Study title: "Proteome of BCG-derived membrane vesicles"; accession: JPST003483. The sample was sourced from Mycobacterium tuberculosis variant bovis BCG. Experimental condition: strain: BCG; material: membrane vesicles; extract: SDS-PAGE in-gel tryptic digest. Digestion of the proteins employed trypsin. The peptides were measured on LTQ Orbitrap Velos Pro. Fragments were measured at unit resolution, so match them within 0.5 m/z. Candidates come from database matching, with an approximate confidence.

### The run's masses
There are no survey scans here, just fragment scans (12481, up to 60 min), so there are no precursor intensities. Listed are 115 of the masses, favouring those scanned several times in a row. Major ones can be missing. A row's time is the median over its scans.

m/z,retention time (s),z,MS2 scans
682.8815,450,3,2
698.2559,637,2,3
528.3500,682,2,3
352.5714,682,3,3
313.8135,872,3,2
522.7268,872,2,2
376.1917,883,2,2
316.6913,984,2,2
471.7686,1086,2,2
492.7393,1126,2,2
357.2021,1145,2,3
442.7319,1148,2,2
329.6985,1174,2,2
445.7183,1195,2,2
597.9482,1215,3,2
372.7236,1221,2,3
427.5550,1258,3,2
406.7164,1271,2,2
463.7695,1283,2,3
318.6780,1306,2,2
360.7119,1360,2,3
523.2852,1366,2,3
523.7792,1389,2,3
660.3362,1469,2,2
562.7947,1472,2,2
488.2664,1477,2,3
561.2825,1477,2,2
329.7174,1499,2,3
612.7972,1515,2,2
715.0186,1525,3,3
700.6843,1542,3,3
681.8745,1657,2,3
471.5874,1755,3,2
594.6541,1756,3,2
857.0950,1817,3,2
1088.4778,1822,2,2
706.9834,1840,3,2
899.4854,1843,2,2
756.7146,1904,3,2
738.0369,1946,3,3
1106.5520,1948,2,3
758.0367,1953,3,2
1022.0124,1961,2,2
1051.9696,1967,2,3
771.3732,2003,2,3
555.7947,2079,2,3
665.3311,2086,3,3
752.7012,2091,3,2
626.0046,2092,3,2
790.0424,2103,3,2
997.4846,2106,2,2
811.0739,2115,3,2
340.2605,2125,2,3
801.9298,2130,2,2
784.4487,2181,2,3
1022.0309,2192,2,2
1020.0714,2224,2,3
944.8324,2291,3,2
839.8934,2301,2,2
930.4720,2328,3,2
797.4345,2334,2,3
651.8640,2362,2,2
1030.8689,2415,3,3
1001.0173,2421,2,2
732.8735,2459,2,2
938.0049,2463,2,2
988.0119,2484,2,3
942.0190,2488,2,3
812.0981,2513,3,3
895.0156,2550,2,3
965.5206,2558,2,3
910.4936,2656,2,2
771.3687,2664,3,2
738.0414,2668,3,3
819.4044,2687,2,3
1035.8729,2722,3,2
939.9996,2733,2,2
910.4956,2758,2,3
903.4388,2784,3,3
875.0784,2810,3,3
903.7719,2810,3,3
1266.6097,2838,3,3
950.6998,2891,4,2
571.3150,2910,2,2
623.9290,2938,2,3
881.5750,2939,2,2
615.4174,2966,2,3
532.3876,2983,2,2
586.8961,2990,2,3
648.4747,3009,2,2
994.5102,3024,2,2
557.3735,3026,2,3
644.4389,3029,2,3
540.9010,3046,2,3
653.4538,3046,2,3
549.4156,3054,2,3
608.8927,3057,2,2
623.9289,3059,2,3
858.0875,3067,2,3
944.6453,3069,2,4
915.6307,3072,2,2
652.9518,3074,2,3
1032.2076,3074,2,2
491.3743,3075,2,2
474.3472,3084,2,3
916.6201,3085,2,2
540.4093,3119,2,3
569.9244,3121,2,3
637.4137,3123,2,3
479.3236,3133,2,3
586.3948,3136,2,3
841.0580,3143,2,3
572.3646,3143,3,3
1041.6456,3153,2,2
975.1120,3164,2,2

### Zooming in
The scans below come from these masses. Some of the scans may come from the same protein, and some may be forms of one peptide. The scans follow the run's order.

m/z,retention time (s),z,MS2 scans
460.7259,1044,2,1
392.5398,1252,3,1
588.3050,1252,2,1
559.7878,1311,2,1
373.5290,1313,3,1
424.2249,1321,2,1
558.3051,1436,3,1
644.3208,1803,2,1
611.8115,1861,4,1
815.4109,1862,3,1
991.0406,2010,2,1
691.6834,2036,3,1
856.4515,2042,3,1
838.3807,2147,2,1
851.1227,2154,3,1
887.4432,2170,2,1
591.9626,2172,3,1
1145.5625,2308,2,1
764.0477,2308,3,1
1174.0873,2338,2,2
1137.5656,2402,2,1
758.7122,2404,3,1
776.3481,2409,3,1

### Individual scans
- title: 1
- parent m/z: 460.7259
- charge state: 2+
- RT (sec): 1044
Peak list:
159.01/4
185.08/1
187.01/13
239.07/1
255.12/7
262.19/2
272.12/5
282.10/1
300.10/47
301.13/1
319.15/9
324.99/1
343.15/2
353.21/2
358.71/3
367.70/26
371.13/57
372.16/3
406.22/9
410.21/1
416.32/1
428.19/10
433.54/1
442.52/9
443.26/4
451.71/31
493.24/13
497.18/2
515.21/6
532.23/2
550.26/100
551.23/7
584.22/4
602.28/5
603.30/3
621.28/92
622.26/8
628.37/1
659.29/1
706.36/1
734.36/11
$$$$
Candidate: DALAGSSGSR
Certainty: 0.99
Annotated peaks: 159.01 -> a2+, 187.01 -> b2+, 272.12 -> a3+, 300.10 -> b3+, 319.15 -> y3+, 358.71 -> y8-H2O++, 367.70 -> y8++, 371.13 -> b4+, 372.16 -> b4+ iso1, 406.22 -> y4+, 428.19 -> b5+, 451.71 -> precursor-H2O++, 493.24 -> y5+, 515.21 -> b6+, 532.23 -> y6-H2O+, 550.26 -> y6+, 551.23 -> y6+ iso1, 584.22 -> b7-H2O+, 602.28 -> b7+, 621.28 -> y7+, 622.26 -> y7+ iso1, 659.29 -> b8+, 734.36 -> y8+

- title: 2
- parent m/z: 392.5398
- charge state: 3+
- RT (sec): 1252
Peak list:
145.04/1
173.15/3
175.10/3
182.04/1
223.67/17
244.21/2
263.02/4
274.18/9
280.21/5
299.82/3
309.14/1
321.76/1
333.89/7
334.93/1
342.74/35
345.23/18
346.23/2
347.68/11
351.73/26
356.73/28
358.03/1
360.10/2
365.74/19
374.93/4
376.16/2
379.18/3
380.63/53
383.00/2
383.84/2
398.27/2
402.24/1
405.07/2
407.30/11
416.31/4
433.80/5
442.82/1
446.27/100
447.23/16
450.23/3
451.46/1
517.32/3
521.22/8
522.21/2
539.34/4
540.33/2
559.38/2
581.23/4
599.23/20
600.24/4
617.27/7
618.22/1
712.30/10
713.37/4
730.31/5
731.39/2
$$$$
Candidate: EDRDTITAVR
Certainty: 0.98
Annotated peaks: 173.15 -> y3++, 175.10 -> y1+, 223.67 -> y4++, 274.18 -> y2+, 280.21 -> y5++, 345.23 -> y3+, 356.73 -> b6-H2O++, 365.74 -> b6++, 379.18 -> y7-H2O++, 407.30 -> b7-H2O++, 416.31 -> b7++, 446.27 -> y4+, 447.23 -> y4+ iso1, 559.38 -> y5+, 599.23 -> b5-H2O+, 617.27 -> b5+, 618.22 -> b5+ iso1, 712.30 -> b6-H2O+, 713.37 -> b6-H2O+ iso1, 730.31 -> b6+, 731.39 -> b6+ iso1

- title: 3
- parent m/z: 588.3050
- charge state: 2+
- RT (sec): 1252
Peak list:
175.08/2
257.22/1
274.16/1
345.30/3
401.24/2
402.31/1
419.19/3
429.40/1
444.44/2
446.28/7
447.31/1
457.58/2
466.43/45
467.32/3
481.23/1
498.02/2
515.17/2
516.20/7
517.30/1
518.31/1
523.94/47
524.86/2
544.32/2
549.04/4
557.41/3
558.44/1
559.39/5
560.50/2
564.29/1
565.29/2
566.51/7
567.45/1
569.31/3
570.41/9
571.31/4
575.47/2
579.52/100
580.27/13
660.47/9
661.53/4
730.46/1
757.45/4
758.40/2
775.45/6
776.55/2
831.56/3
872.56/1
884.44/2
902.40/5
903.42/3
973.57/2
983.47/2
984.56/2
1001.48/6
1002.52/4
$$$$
Same neutral mass as scan 2, in a different charge state and at about the same time. The peaks in common include scan 2's y1+, y2+, y3+, y4+ and y5+.
Candidate: EDRDTITAVR
Certainty: 0.99
Annotated peaks: 175.08 -> y1+, 274.16 -> y2+, 345.30 -> y3+, 401.24 -> b3+, 446.28 -> y4+, 447.31 -> y4+ iso1, 466.43 -> y8++, 516.20 -> b4+, 517.30 -> b4+ iso1, 523.94 -> y9++, 559.39 -> y5+, 560.50 -> y5+ iso1, 579.52 -> precursor-H2O++, 660.47 -> y6+, 661.53 -> y6+ iso1, 757.45 -> y7-H2O+, 775.45 -> y7+, 776.55 -> y7+ iso1, 884.44 -> b8-H2O+, 902.40 -> b8+, 903.42 -> b8+ iso1, 973.57 -> a9+, 983.47 -> b9-H2O+, 1001.48 -> b9+, 1002.52 -> b9+ iso1

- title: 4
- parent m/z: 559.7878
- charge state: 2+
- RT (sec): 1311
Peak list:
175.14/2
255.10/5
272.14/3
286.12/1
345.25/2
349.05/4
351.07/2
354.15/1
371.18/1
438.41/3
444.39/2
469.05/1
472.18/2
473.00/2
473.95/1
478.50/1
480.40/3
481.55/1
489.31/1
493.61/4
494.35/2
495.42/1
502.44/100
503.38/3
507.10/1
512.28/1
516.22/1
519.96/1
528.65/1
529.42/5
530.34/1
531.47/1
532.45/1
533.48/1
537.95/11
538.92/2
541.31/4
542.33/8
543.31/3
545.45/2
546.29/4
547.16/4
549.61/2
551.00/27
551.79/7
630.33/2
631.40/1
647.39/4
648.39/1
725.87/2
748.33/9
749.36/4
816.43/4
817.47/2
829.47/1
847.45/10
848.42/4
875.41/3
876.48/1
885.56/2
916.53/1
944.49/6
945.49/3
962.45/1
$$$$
Candidate: DRVTTGWQR
Certainty: 0.99
Annotated peaks: 175.14 -> y1+, 255.10 -> b2-NH3+, 272.14 -> b2+, 502.44 -> y8++, 546.29 -> y4+, 551.00 -> precursor-H2O++, 647.39 -> y5+, 648.39 -> y5+ iso1, 748.33 -> y6+, 749.36 -> y6+ iso1, 816.43 -> b7+, 817.47 -> b7+ iso1, 847.45 -> y7+, 848.42 -> y7+ iso1, 944.49 -> b8+, 945.49 -> b8+ iso1

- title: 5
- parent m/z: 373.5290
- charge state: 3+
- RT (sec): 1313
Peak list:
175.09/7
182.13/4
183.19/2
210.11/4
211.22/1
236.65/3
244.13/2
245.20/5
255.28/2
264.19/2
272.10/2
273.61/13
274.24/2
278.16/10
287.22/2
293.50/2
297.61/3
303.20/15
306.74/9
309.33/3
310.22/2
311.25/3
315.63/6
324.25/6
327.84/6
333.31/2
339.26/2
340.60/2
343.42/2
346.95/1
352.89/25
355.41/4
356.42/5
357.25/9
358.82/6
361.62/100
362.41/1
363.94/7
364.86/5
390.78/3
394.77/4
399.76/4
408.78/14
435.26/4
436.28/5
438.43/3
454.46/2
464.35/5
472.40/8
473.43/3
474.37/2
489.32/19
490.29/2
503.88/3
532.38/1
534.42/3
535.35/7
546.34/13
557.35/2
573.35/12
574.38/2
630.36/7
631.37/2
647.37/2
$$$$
Candidate: DRVTTGWQR
Certainty: 0.99
Annotated peaks: 175.09 -> y1+, 273.61 -> y4++, 278.16 -> b5-H2O++, 287.22 -> b5++, 303.20 -> y2+, 306.74 -> b6-H2O++, 324.25 -> y5++, 408.78 -> b7++, 489.32 -> y3+, 490.29 -> y3+ iso1, 546.34 -> y4+, 573.35 -> b5+, 574.38 -> b5+ iso1, 630.36 -> b6+, 631.37 -> b6+ iso1

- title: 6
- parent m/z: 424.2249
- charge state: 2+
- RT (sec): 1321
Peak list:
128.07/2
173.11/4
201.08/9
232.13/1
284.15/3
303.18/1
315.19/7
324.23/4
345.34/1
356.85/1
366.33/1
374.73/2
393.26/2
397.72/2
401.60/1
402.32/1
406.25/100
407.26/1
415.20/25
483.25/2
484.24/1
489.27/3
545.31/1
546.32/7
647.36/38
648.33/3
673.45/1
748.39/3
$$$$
Against scan 4, this peptide measures about 271.13 Da lighter. Recurring here: scan 4's y4+, y5+ and y6+. Moved by the same mass: scan 4's b7+ to 545.31 (b5+ here).
Candidate: VTTGWQR
Certainty: 0.99
Annotated peaks: 173.11 -> a2+, 201.08 -> b2+, 284.15 -> b3-H2O+, 303.18 -> y2+, 315.19 -> y5-H2O++, 324.23 -> y5++, 415.20 -> precursor-H2O++, 489.27 -> y3+, 545.31 -> b5+, 546.32 -> y4+, 647.36 -> y5+, 648.33 -> y5+ iso1, 748.39 -> y6+

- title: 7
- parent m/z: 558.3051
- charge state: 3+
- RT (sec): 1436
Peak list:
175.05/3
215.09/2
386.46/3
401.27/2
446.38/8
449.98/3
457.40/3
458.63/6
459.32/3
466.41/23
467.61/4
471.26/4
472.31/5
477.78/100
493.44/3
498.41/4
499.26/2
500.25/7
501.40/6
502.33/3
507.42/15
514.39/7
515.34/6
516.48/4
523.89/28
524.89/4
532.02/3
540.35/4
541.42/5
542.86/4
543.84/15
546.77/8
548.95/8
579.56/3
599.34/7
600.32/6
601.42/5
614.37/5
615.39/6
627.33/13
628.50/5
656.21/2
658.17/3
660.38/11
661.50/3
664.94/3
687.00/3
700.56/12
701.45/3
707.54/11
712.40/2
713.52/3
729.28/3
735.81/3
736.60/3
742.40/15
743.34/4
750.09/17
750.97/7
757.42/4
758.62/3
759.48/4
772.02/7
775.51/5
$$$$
Relative to scan 3, this peptide measures about 497.30 Da heavier. Recurring here: that scan's y1+, y4+, y6+, y7+, y8++ and y9++.
Candidate: LEVREDRDTITAVR
Certainty: 0.98
Annotated peaks: 175.05 -> y1+, 446.38 -> y4+, 466.41 -> y8++, 477.78 -> y12+++, 507.42 -> b8++, 523.89 -> y9++, 627.33 -> b5+, 628.50 -> b5+ iso1, 660.38 -> y6+, 661.50 -> y6+ iso1, 700.56 -> b12++, 742.40 -> b6+, 743.34 -> b6+ iso1, 750.09 -> b13++, 775.51 -> y7+

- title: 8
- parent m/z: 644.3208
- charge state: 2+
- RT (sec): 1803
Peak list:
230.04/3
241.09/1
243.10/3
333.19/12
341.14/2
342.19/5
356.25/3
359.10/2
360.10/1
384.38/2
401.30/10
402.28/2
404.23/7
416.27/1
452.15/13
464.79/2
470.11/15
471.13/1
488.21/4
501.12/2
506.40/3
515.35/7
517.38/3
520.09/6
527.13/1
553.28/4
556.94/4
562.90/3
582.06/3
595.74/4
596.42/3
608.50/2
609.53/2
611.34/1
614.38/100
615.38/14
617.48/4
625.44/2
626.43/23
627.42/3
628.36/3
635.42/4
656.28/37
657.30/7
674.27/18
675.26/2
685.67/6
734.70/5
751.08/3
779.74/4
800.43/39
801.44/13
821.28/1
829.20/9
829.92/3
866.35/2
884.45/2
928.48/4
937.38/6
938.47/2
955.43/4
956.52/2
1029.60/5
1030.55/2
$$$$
Candidate: EETQWPLAGTR
Certainty: 0.99
Annotated peaks: 241.09 -> b2-H2O+, 333.19 -> y3+, 342.19 -> b3-H2O+, 404.23 -> y4+, 470.11 -> b4-H2O+, 488.21 -> b4+, 515.35 -> y9++, 517.38 -> y5+, 596.42 -> y6-H2O+, 614.38 -> y6+, 615.38 -> y6+ iso1, 635.42 -> precursor-H2O++, 656.28 -> b5-H2O+, 674.27 -> b5+, 675.26 -> b5+ iso1, 800.43 -> y7+, 801.44 -> y7+ iso1, 866.35 -> b7-H2O+, 884.45 -> b7+, 928.48 -> y8+, 937.38 -> b8-H2O+, 955.43 -> b8+, 956.52 -> b8+ iso1, 1029.60 -> y9+, 1030.55 -> y9+ iso1

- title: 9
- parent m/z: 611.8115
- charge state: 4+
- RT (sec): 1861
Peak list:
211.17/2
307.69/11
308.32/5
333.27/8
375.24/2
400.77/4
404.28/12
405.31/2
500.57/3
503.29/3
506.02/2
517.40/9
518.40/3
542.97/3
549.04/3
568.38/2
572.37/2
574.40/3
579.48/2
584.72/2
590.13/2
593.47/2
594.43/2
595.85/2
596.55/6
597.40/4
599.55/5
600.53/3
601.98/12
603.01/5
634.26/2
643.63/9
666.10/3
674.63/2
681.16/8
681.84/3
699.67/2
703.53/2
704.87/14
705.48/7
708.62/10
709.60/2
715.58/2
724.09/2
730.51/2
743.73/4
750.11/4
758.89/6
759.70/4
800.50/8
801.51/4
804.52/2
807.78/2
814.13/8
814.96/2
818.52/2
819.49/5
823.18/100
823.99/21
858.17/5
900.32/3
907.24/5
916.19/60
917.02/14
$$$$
Relative to scan 8, the neutral mass is about 1156.59 Da heavier. Shared peaks include scan 8's y3+, y4+, y5+ and y7+.
Candidate: EDRDTITAVREETQWPLAGTR
Certainty: 0.99
Annotated peaks: 307.69 -> y6++, 333.27 -> y3+, 404.28 -> y4+, 405.31 -> y4+ iso1, 517.40 -> y5+, 518.40 -> y5+ iso1, 579.48 -> b10++, 704.87 -> b18+++, 708.62 -> b12++, 730.51 -> b6+, 758.89 -> b13++, 800.50 -> y7+, 801.51 -> y7+ iso1, 823.18 -> b14++, 858.17 -> y15++, 916.19 -> b15++

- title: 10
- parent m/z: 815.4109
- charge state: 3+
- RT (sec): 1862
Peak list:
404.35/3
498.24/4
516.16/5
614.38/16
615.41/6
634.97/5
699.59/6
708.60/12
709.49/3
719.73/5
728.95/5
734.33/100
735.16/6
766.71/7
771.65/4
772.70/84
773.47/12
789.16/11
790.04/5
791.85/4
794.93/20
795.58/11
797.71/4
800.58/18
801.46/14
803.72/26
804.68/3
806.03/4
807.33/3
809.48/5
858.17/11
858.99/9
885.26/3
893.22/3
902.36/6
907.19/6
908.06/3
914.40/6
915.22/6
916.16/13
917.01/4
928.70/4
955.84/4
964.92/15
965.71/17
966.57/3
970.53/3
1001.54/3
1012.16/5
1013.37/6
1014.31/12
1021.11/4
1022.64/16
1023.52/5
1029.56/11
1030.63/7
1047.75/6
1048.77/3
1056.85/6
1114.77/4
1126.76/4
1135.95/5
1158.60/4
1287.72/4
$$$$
The same neutral mass as scan 9, at another charge and at about the same time. The peaks in common include scan 9's b12++, b15++, y4+, y7+ and y15++.
Candidate: EDRDTITAVREETQWPLAGTR
Certainty: 0.99
Annotated peaks: 404.35 -> y4+, 498.24 -> b4-H2O+, 516.16 -> b4+, 614.38 -> y6+, 615.41 -> y6+ iso1, 708.60 -> b12++, 734.33 -> y19+++, 800.58 -> y7+, 858.17 -> y15++, 902.36 -> b8+, 916.16 -> b15++, 928.70 -> y8+, 964.92 -> y17++ or b16++, 1001.54 -> b9+, 1021.11 -> b17++, 1022.64 -> y18++, 1029.56 -> y9+, 1030.63 -> y9+ iso1, 1158.60 -> y10+, 1287.72 -> y11+

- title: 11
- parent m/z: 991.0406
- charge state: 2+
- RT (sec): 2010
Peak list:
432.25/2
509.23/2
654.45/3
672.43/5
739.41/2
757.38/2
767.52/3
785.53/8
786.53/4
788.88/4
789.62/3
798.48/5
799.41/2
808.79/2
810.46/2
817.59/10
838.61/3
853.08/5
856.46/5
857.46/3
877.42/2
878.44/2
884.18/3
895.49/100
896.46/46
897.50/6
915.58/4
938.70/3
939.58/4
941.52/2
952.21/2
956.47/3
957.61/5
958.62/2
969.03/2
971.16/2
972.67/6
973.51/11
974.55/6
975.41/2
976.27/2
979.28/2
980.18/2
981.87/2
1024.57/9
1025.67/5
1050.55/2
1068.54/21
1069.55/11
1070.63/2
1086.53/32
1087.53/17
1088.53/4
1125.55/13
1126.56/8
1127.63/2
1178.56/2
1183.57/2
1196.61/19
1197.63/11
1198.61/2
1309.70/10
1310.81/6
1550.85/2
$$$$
Candidate: YLAGPGLLATEPPPTAGSIR
Certainty: 0.99
Annotated peaks: 432.25 -> y4+, 654.45 -> b7-H2O+, 672.43 -> b7+, 757.38 -> a8+, 767.52 -> b8-H2O+, 785.53 -> b8+, 786.53 -> b8+ iso1, 798.48 -> y8+, 799.41 -> y8+ iso1, 817.59 -> y17++, 838.61 -> b9-H2O+, 853.08 -> y18++, 856.46 -> b9+, 857.46 -> b9+ iso1, 878.44 -> y9-NH3+, 895.49 -> y9+, 896.46 -> y9+ iso1, 939.58 -> b10-H2O+, 957.61 -> b10+, 958.62 -> b10+ iso1, 1024.57 -> y10+, 1025.67 -> y10+ iso1, 1068.54 -> b11-H2O+, 1069.55 -> b11-H2O+ iso1, 1086.53 -> b11+, 1087.53 -> b11+ iso1, 1125.55 -> y11+, 1126.56 -> y11+ iso1, 1178.56 -> y12-H2O+, 1183.57 -> b12+, 1196.61 -> y12+, 1197.63 -> y12+ iso1, 1309.70 -> y13+, 1310.81 -> y13+ iso1

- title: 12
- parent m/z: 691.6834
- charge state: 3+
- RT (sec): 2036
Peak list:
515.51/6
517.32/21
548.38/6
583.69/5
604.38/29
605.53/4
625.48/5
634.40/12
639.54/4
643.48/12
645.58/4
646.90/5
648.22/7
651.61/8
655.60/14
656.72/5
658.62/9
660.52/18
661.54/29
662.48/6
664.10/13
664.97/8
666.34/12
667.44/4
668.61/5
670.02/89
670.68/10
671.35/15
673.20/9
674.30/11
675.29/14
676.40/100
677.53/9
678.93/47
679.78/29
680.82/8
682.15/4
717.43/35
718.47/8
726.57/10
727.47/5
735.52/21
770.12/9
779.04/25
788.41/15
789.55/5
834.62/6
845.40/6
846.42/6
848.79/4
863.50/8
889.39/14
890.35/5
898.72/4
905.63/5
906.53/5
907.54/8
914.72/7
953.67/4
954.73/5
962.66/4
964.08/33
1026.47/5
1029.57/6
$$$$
Candidate: (cam)-GGKWETFYSATALSEQLK
Certainty: 0.40
Alternative assignments: GGK(cam)WETFYSATALSEQLK 0.10; GGKWE(cam)TFYSATALSEQLK 0.10
Localization is not certain.
Annotated peaks (best match): 517.32 -> y4+, 604.38 -> y5+, 605.53 -> y5+ iso1, 643.48 -> b11++, 670.02 -> b12-H2O++, 678.93 -> b12++, 717.43 -> y6+, 718.47 -> y6+ iso1, 735.52 -> b13++, 779.04 -> b14++, 788.41 -> y7+, 789.55 -> y7+ iso1, 845.40 -> b7-H2O+, 863.50 -> b7+, 889.39 -> y8+, 890.35 -> y8+ iso1, 907.54 -> b16++, 964.08 -> b17++, 1026.47 -> b8+, 1029.57 -> y10-H2O+

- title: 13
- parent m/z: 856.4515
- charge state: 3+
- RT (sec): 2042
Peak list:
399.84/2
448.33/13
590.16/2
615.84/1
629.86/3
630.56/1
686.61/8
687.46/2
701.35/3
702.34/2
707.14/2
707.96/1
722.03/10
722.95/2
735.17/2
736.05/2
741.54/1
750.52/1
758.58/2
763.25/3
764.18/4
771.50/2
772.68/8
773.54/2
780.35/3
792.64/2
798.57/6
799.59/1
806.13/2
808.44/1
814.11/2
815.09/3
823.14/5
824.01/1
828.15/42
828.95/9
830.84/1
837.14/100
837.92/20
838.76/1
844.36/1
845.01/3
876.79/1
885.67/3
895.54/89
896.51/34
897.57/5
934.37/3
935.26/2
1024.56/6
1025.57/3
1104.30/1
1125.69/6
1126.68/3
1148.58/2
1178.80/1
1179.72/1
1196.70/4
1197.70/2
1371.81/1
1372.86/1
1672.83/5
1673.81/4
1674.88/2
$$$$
Relative to scan 11, the neutral mass is about 586.27 Da heavier. Recurring here: that scan's y8+, y9+, y10+, y11+ and y12+. Shifted by that mass: scan 11's b8+ to 1371.81 (b12+ here), b11+ to 1672.83 (b15+ here).
Candidate: WRPM(ox)YLAGPGLLATEPPPTAGSIR
Certainty: 0.90
Annotated peaks: 399.84 -> y8++, 448.33 -> y9++, 629.86 -> b11++, 686.61 -> b12++, 701.35 -> y7+, 702.34 -> y7+ iso1, 722.03 -> b13++, 772.68 -> b14++, 798.57 -> y8+, 799.59 -> y8+ iso1, 828.15 -> b15-H2O++, 837.14 -> b15++, 885.67 -> b16++, 895.54 -> y9+, 896.51 -> y9+ iso1, 1024.56 -> y10+, 1025.57 -> y10+ iso1, 1125.69 -> y11+, 1126.68 -> y11+ iso1, 1196.70 -> y12+, 1197.70 -> y12+ iso1, 1371.81 -> b12+, 1372.86 -> b12+ iso1, 1672.83 -> b15+, 1673.81 -> b15+ iso1

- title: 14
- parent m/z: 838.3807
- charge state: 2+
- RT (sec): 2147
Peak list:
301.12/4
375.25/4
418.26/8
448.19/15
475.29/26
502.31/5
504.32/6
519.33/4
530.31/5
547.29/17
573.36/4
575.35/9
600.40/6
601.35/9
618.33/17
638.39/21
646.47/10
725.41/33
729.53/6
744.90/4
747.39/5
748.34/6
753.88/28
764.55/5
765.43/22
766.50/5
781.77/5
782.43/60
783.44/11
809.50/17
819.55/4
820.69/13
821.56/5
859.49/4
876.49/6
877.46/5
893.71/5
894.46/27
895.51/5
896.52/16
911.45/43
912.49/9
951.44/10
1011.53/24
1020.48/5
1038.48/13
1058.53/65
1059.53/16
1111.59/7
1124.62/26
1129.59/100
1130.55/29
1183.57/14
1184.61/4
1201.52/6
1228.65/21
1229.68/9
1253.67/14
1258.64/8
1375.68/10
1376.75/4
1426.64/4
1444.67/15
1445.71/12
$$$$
Candidate: DGQFVAFEGSYGWGR
Certainty: 0.99
Annotated peaks: 301.12 -> b3+, 418.26 -> y3+, 448.19 -> b4+, 475.29 -> y4+, 519.33 -> a5+, 530.31 -> b5-NH3+, 547.29 -> b5+, 600.40 -> b6-H2O+, 601.35 -> b6-NH3+, 618.33 -> b6+, 638.39 -> y5+, 725.41 -> y6+, 747.39 -> b7-H2O+, 748.34 -> b7-NH3+, 764.55 -> y7-H2O+, 765.43 -> b7+, 766.50 -> b7+ iso1, 782.43 -> y7+, 783.44 -> y7+ iso1, 876.49 -> b8-H2O+, 894.46 -> b8+, 895.51 -> b8+ iso1, 911.45 -> y8+, 912.49 -> y8+ iso1, 951.44 -> b9+, 1020.48 -> b10-H2O+, 1038.48 -> b10+, 1058.53 -> y9+, 1059.53 -> y9+ iso1, 1111.59 -> y10-H2O+, 1129.59 -> y10+, 1130.55 -> y10+ iso1, 1183.57 -> b11-H2O+, 1201.52 -> b11+, 1228.65 -> y11+, 1229.68 -> y11+ iso1, 1258.64 -> b12+, 1375.68 -> y12+, 1376.75 -> y12+ iso1, 1426.64 -> b13-H2O+, 1444.67 -> b13+, 1445.71 -> b13+ iso1

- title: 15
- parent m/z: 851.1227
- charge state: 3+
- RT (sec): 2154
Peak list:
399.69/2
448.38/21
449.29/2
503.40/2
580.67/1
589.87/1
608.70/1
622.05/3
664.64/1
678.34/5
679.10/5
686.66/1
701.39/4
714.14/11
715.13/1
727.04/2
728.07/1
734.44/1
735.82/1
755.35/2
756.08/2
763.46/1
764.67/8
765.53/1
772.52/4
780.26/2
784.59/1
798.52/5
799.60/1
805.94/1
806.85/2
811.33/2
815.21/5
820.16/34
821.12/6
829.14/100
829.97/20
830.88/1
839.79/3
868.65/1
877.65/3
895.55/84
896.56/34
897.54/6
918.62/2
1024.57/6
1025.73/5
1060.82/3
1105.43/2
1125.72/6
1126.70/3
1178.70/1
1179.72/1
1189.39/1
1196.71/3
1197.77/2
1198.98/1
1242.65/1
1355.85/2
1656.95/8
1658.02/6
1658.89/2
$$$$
Compared with scan 13, the neutral mass is about 15.99 Da lighter. Recurring here: that scan's y7+, y8+, y9+, y9++, y10+, y11+ and y12+. Shifted by that mass, divided by the ion's charge: that scan's b11++ to 622.05, b12++ to 678.34, b13++ to 714.14, b14++ to 764.67, b15+ to 1656.95.
Candidate: WRPMYLAGPGLLATEPPPTAGSIR
Certainty: 0.99
Annotated peaks: 448.38 -> y9++, 622.05 -> b11++, 678.34 -> b12++, 701.39 -> y7+, 714.14 -> b13++, 734.44 -> b5+, 764.67 -> b14++, 798.52 -> y8+, 799.60 -> y8+ iso1, 820.16 -> b15-H2O++, 829.14 -> b15++, 895.55 -> y9+, 896.56 -> y9+ iso1, 1024.57 -> y10+, 1025.73 -> y10+ iso1, 1060.82 -> b20++, 1125.72 -> y11+, 1126.70 -> y11+ iso1, 1196.71 -> y12+, 1197.77 -> y12+ iso1, 1656.95 -> b15+, 1658.02 -> b15+ iso1

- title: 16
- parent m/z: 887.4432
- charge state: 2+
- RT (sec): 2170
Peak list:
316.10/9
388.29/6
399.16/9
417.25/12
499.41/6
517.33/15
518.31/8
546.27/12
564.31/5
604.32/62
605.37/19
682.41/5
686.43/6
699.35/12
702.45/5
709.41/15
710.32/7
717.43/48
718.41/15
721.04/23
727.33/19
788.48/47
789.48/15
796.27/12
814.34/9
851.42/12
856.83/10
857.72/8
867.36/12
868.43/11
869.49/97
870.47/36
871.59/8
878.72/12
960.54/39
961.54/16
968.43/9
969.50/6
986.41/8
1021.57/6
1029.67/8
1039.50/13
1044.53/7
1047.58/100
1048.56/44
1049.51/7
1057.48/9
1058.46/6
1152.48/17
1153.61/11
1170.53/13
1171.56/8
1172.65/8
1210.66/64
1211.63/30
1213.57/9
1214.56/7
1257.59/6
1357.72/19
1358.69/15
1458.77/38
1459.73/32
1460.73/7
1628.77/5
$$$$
Candidate: WETFYSATALSEQLK
Certainty: 0.99
Annotated peaks: 316.10 -> b2+, 388.29 -> y3+, 399.16 -> b3-H2O+, 417.25 -> b3+, 499.41 -> y4-H2O+, 517.33 -> y4+, 546.27 -> b4-H2O+, 564.31 -> b4+, 604.32 -> y5+, 605.37 -> y5+ iso1, 699.35 -> a5+, 709.41 -> b5-H2O+, 717.43 -> y6+, 718.41 -> y6+ iso1, 721.04 -> y13-H2O++, 727.33 -> b5+, 788.48 -> y7+, 789.48 -> y7+ iso1, 796.27 -> b6-H2O+, 814.34 -> b6+, 867.36 -> b7-H2O+, 878.72 -> precursor-H2O++, 960.54 -> y9+, 961.54 -> y9+ iso1, 968.43 -> b8-H2O+, 969.50 -> b8-H2O+ iso1, 986.41 -> b8+, 1029.67 -> y10-H2O+, 1039.50 -> b9-H2O+, 1047.58 -> y10+, 1048.56 -> y10+ iso1, 1057.48 -> b9+, 1058.46 -> b9+ iso1, 1152.48 -> b10-H2O+, 1153.61 -> b10-H2O+ iso1, 1170.53 -> b10+, 1171.56 -> b10+ iso1, 1210.66 -> y11+, 1211.63 -> y11+ iso1, 1257.59 -> b11+, 1357.72 -> y12+, 1358.69 -> y12+ iso1, 1458.77 -> y13+, 1459.73 -> y13+ iso1

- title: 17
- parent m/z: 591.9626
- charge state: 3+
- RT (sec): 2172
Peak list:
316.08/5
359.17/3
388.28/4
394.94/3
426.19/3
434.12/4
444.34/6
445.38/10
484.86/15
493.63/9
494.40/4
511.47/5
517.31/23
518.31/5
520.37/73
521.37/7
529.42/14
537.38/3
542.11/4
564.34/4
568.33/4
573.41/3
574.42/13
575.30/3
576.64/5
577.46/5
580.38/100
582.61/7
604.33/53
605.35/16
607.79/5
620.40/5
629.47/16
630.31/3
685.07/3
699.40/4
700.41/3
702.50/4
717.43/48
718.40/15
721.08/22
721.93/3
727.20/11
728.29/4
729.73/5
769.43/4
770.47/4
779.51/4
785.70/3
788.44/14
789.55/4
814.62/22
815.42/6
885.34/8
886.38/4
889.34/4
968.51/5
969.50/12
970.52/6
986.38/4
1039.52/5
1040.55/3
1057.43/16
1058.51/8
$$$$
Same neutral mass as scan 16, in a different charge state and at about the same time. Recurring here: scan 16's b5+, b8+, b9+, y3+, y4+, y5+, y6+ and y7+.
Candidate: WETFYSATALSEQLK
Certainty: 0.99
Annotated peaks: 316.08 -> b2+, 388.28 -> y3+, 445.38 -> y8++, 484.86 -> b8-H2O++, 493.63 -> b8++, 517.31 -> y4+, 518.31 -> y4+ iso1, 520.37 -> b9-H2O++, 529.42 -> b9++, 564.34 -> b4+, 604.33 -> y5+, 605.35 -> y5+ iso1, 629.47 -> b11++, 717.43 -> y6+, 718.40 -> y6+ iso1, 721.08 -> y13-H2O++, 727.20 -> b5+, 728.29 -> b5+ iso1, 770.47 -> y7-H2O+, 788.44 -> y7+, 789.55 -> y7+ iso1, 814.62 -> b14++, 885.34 -> b7+, 886.38 -> b7+ iso1, 986.38 -> b8+, 1057.43 -> b9+, 1058.51 -> b9+ iso1

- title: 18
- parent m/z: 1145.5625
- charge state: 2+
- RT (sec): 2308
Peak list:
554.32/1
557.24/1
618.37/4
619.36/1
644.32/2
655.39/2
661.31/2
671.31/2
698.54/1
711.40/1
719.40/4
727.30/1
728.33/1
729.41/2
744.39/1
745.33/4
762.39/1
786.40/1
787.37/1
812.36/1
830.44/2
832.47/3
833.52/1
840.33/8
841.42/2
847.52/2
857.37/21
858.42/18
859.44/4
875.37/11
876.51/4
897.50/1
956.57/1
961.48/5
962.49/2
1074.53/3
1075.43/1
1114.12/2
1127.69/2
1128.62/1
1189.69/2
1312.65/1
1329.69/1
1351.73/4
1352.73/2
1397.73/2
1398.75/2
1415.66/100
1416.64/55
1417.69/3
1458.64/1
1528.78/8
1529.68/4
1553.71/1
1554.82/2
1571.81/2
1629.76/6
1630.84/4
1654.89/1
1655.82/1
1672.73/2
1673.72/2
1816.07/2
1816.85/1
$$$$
Candidate: AAAFNWTIPEDIELTGPM(ox)AAR
Certainty: 0.99
Annotated peaks: 618.37 -> y6+, 619.36 -> y6+ iso1, 644.32 -> b6-NH3+, 719.40 -> y7+, 745.33 -> b7-NH3+, 832.47 -> y8+, 833.52 -> y8+ iso1, 857.37 -> b8-H2O+, 875.37 -> b8+, 876.51 -> b8+ iso1, 961.48 -> y9+, 962.49 -> y9+ iso1, 1329.69 -> b12+, 1397.73 -> y13-H2O+, 1415.66 -> y13+, 1416.64 -> y13+ iso1, 1528.78 -> y14+, 1529.68 -> y14+ iso1, 1571.81 -> b14+, 1629.76 -> y15+, 1630.84 -> y15+ iso1

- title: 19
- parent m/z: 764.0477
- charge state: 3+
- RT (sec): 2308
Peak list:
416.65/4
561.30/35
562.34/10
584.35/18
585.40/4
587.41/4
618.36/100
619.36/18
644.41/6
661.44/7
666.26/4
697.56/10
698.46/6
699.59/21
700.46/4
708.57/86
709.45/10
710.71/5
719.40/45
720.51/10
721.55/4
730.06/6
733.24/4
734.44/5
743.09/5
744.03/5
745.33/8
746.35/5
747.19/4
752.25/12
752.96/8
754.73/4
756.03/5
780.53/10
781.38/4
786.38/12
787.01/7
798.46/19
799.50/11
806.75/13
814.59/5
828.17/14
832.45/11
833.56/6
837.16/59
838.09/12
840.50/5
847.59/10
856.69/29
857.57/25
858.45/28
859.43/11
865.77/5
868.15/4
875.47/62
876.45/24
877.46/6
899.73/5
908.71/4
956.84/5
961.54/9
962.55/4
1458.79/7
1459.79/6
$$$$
Same neutral mass as scan 18, at another charge and at about the same time. Recurring here: scan 18's b8+, y6+, y7+, y8+ and y9+.
Candidate: AAAFNWTIPEDIELTGPM(ox)AAR
Certainty: 0.90
Annotated peaks: 561.30 -> y5+, 562.34 -> y5+ iso1, 618.36 -> y6+, 619.36 -> y6+ iso1, 661.44 -> b6+, 699.59 -> y13-H2O++, 708.57 -> y13++, 719.40 -> y7+, 720.51 -> y7+ iso1, 730.06 -> b13++, 734.44 -> a7+, 745.33 -> b7-NH3+, 756.03 -> y14-H2O++, 786.38 -> b14++, 828.17 -> b15-H2O++, 832.45 -> y8+, 833.56 -> y8+ iso1, 837.16 -> b15++, 856.69 -> b16-H2O++, 858.45 -> b8-NH3+, 859.43 -> b8-NH3+ iso1, 875.47 -> b8+, 876.45 -> b8+ iso1, 908.71 -> y16++, 961.54 -> y9+, 962.55 -> y9+ iso1, 1458.79 -> b13+, 1459.79 -> b13+ iso1

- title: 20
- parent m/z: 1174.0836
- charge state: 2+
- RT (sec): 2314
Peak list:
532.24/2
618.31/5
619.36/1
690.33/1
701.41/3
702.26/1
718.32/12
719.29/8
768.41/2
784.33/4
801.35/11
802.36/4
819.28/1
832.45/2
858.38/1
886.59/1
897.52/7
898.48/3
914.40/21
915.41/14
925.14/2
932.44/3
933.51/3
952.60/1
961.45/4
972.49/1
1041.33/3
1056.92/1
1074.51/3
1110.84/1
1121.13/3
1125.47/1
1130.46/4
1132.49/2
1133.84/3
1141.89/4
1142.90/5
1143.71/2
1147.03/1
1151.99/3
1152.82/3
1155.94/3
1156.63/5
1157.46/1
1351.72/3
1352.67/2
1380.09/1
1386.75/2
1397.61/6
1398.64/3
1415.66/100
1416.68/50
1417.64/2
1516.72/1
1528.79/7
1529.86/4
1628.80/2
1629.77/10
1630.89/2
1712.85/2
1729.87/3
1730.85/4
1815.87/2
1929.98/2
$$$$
Candidate: (cam)-AAAFNWTIPEDIELTGPM(ox)AAR
Certainty: 0.35
Annotated peaks: 532.24 -> b5+, 618.31 -> y6+, 619.36 -> y6+ iso1, 718.32 -> b6+, 719.29 -> y7+, 801.35 -> b7-H2O+, 832.45 -> y8+, 914.40 -> b8-H2O+, 932.44 -> b8+, 961.45 -> y9+, 1130.46 -> a10+, 1397.61 -> y13-H2O+, 1415.66 -> y13+, 1416.68 -> y13+ iso1, 1528.79 -> y14+, 1529.86 -> y14+ iso1, 1628.80 -> b14+, 1629.77 -> y15+, 1630.89 -> y15+ iso1, 1729.87 -> b15+

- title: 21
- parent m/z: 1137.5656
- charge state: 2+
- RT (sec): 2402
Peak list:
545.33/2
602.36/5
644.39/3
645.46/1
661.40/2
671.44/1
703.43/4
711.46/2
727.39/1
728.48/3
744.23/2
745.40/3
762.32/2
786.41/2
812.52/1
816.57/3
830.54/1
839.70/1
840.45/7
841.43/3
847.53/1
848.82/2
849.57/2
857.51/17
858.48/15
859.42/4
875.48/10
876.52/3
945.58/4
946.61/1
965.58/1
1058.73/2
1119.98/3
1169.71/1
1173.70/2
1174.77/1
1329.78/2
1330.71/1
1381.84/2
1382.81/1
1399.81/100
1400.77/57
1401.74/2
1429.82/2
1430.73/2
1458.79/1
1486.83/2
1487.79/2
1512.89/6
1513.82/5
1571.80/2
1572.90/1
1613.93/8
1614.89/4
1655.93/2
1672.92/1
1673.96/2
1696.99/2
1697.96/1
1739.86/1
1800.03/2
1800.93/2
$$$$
Against scan 18, the neutral mass is about 15.99 Da lighter. Recurring here: that scan's b8+ and b12+. Shifted by that mass: that scan's y6+ to 602.36, y7+ to 703.43, y8+ to 816.57, y9+ to 945.58, y13+ to 1399.81.
Candidate: AAAFNWTIPEDIELTGPMAAR
Certainty: 0.99
Annotated peaks: 545.33 -> y5+, 602.36 -> y6+, 644.39 -> b6-NH3+, 645.46 -> b6-NH3+ iso1, 703.43 -> y7+, 745.40 -> b7-NH3+, 762.32 -> b7+, 816.57 -> y8+, 857.51 -> b8-H2O+, 875.48 -> b8+, 876.52 -> b8+ iso1, 945.58 -> y9+, 946.61 -> y9+ iso1, 1058.73 -> y10+, 1173.70 -> y11+, 1174.77 -> y11+ iso1, 1329.78 -> b12+, 1330.71 -> b12+ iso1, 1399.81 -> y13+, 1400.77 -> y13+ iso1, 1458.79 -> b13+, 1512.89 -> y14+, 1513.82 -> y14+ iso1, 1613.93 -> y15+, 1614.89 -> y15+ iso1, 1672.92 -> b15+

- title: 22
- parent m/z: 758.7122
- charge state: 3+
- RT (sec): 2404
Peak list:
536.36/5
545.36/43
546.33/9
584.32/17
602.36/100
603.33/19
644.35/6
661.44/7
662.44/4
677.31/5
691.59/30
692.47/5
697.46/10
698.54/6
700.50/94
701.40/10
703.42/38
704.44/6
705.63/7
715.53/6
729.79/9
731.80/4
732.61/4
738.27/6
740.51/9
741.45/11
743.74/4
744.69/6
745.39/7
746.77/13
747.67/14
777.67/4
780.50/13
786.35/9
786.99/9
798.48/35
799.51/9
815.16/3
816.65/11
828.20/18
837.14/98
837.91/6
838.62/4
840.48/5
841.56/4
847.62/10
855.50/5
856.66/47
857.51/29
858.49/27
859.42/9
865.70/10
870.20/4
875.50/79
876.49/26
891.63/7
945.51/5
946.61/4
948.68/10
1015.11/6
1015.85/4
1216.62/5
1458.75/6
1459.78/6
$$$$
The same neutral mass as scan 21, in a different charge state and at about the same time. Recurring here: scan 21's b8+, b13+, y5+, y6+, y7+, y8+ and y9+.
Candidate: AAAFNWTIPEDIELTGPMAAR
Certainty: 0.90
Annotated peaks: 545.36 -> y5+, 546.33 -> y5+ iso1, 584.32 -> y6-H2O+, 602.36 -> y6+, 603.33 -> y6+ iso1, 644.35 -> b6-NH3+, 661.44 -> b6+, 691.59 -> y13-H2O++, 700.50 -> y13++, 703.42 -> y7+, 704.44 -> y7+ iso1, 729.79 -> b13++, 745.39 -> b7-NH3+, 786.35 -> b14++, 798.48 -> y8-H2O+ or y15-H2O++, 816.65 -> y8+, 828.20 -> b15-H2O++, 837.14 -> b15++, 856.66 -> b16-H2O++, 865.70 -> b16++, 875.50 -> b8+, 876.49 -> b8+ iso1, 891.63 -> y16-H2O++, 945.51 -> y9+, 946.61 -> y9+ iso1, 948.68 -> y17-H2O++, 1015.11 -> b19++, 1216.62 -> b11+, 1458.75 -> b13+, 1459.78 -> b13+ iso1

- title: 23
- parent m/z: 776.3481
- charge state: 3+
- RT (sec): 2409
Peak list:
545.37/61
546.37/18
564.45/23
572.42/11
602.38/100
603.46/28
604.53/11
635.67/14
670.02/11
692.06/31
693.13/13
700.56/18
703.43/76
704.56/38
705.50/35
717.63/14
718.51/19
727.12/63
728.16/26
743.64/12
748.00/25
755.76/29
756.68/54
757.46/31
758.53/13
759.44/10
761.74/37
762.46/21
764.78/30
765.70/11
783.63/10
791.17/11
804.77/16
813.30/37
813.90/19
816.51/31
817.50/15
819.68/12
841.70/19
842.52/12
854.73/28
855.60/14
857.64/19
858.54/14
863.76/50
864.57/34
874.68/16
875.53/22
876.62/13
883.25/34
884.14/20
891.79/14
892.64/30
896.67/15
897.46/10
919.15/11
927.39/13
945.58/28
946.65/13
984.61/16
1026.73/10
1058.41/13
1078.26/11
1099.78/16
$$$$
Candidate: AAAFNWTIPEDIELTGPMAAR and an iron(III) ion in place of three protons (+52.911 Da), position not fixed by the fragments
Certainty: 0.40
Annotated peaks: 545.37 -> y5+, 546.37 -> y5+ iso1, 602.38 -> y6+, 603.46 -> y6+ iso1, 692.06 -> b12++, 703.43 -> y7+, 704.56 -> y7+ iso1, 727.12 -> y13++, 756.68 -> b13++, 762.46 -> b7+, 783.63 -> y14++, 813.30 -> b14++, 816.51 -> y8+, 817.50 -> y8+ iso1, 863.76 -> b15++, 875.53 -> b8+, 876.62 -> b8+ iso1, 945.58 -> y9+, 946.65 -> y9+ iso1

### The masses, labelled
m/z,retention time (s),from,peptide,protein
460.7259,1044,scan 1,DALAGSSGSR,Hydrolase (A0A045ISS9)
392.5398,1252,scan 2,EDRDTITAVR,Hydrolase (A0A045ISS9)
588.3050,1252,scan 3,EDRDTITAVR,Hydrolase (A0A045ISS9)
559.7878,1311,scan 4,DRVTTGWQR,Hydrolase (A0A045ISS9)
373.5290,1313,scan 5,DRVTTGWQR,Hydrolase (A0A045ISS9)
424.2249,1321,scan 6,VTTGWQR,Hydrolase (A0A045ISS9)
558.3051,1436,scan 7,LEVREDRDTITAVR,Hydrolase (A0A045ISS9)
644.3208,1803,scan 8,EETQWPLAGTR,Hydrolase (A0A045ISS9)
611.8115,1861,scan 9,EDRDTITAVREETQWPLAGTR,Hydrolase (A0A045ISS9)
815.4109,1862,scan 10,EDRDTITAVREETQWPLAGTR,Hydrolase (A0A045ISS9)
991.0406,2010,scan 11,YLAGPGLLATEPPPTAGSIR,Hydrolase (A0A045ISS9)
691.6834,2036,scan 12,(cam)-GGKWETFYSATALSEQLK (only a guess),"Hydrolase (A0A045ISS9), if the peptide is right"
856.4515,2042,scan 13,WRPM(ox)YLAGPGLLATEPPPTAGSIR,Hydrolase (A0A045ISS9)
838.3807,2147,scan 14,DGQFVAFEGSYGWGR,Hydrolase (A0A045ISS9)
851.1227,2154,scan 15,WRPMYLAGPGLLATEPPPTAGSIR,Hydrolase (A0A045ISS9)
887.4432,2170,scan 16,WETFYSATALSEQLK,Hydrolase (A0A045ISS9)
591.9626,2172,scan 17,WETFYSATALSEQLK,Hydrolase (A0A045ISS9)
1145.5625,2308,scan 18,AAAFNWTIPEDIELTGPM(ox)AAR,Hydrolase (A0A045ISS9)
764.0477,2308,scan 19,AAAFNWTIPEDIELTGPM(ox)AAR,Hydrolase (A0A045ISS9)
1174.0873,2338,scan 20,(cam)-AAAFNWTIPEDIELTGPM(ox)AAR (only a guess),"Hydrolase (A0A045ISS9), if the peptide is right"
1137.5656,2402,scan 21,AAAFNWTIPEDIELTGPMAAR,Hydrolase (A0A045ISS9)
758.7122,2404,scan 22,AAAFNWTIPEDIELTGPMAAR,Hydrolase (A0A045ISS9)
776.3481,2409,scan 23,"AAAFNWTIPEDIELTGPMAAR, carrying an iron(III) ion in place of three protons (+52.911 Da) at an undetermined site (only a guess)","Hydrolase (A0A045ISS9), if the peptide is right"

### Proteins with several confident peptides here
- Scans 1, 2, 3, 4, 5, 6, 7, 8, 9, 10, 11, 13, 14, 15, 16, 17, 18, 19, 21 and 22: 12 peptides of Hydrolase (cocE_1, A0A045ISS9). These scans cover residues 309-323, 327-336, 340-388, 395-415 and 437-460 of its 561 residues. Scans 12, 20 and 23 may belong here too.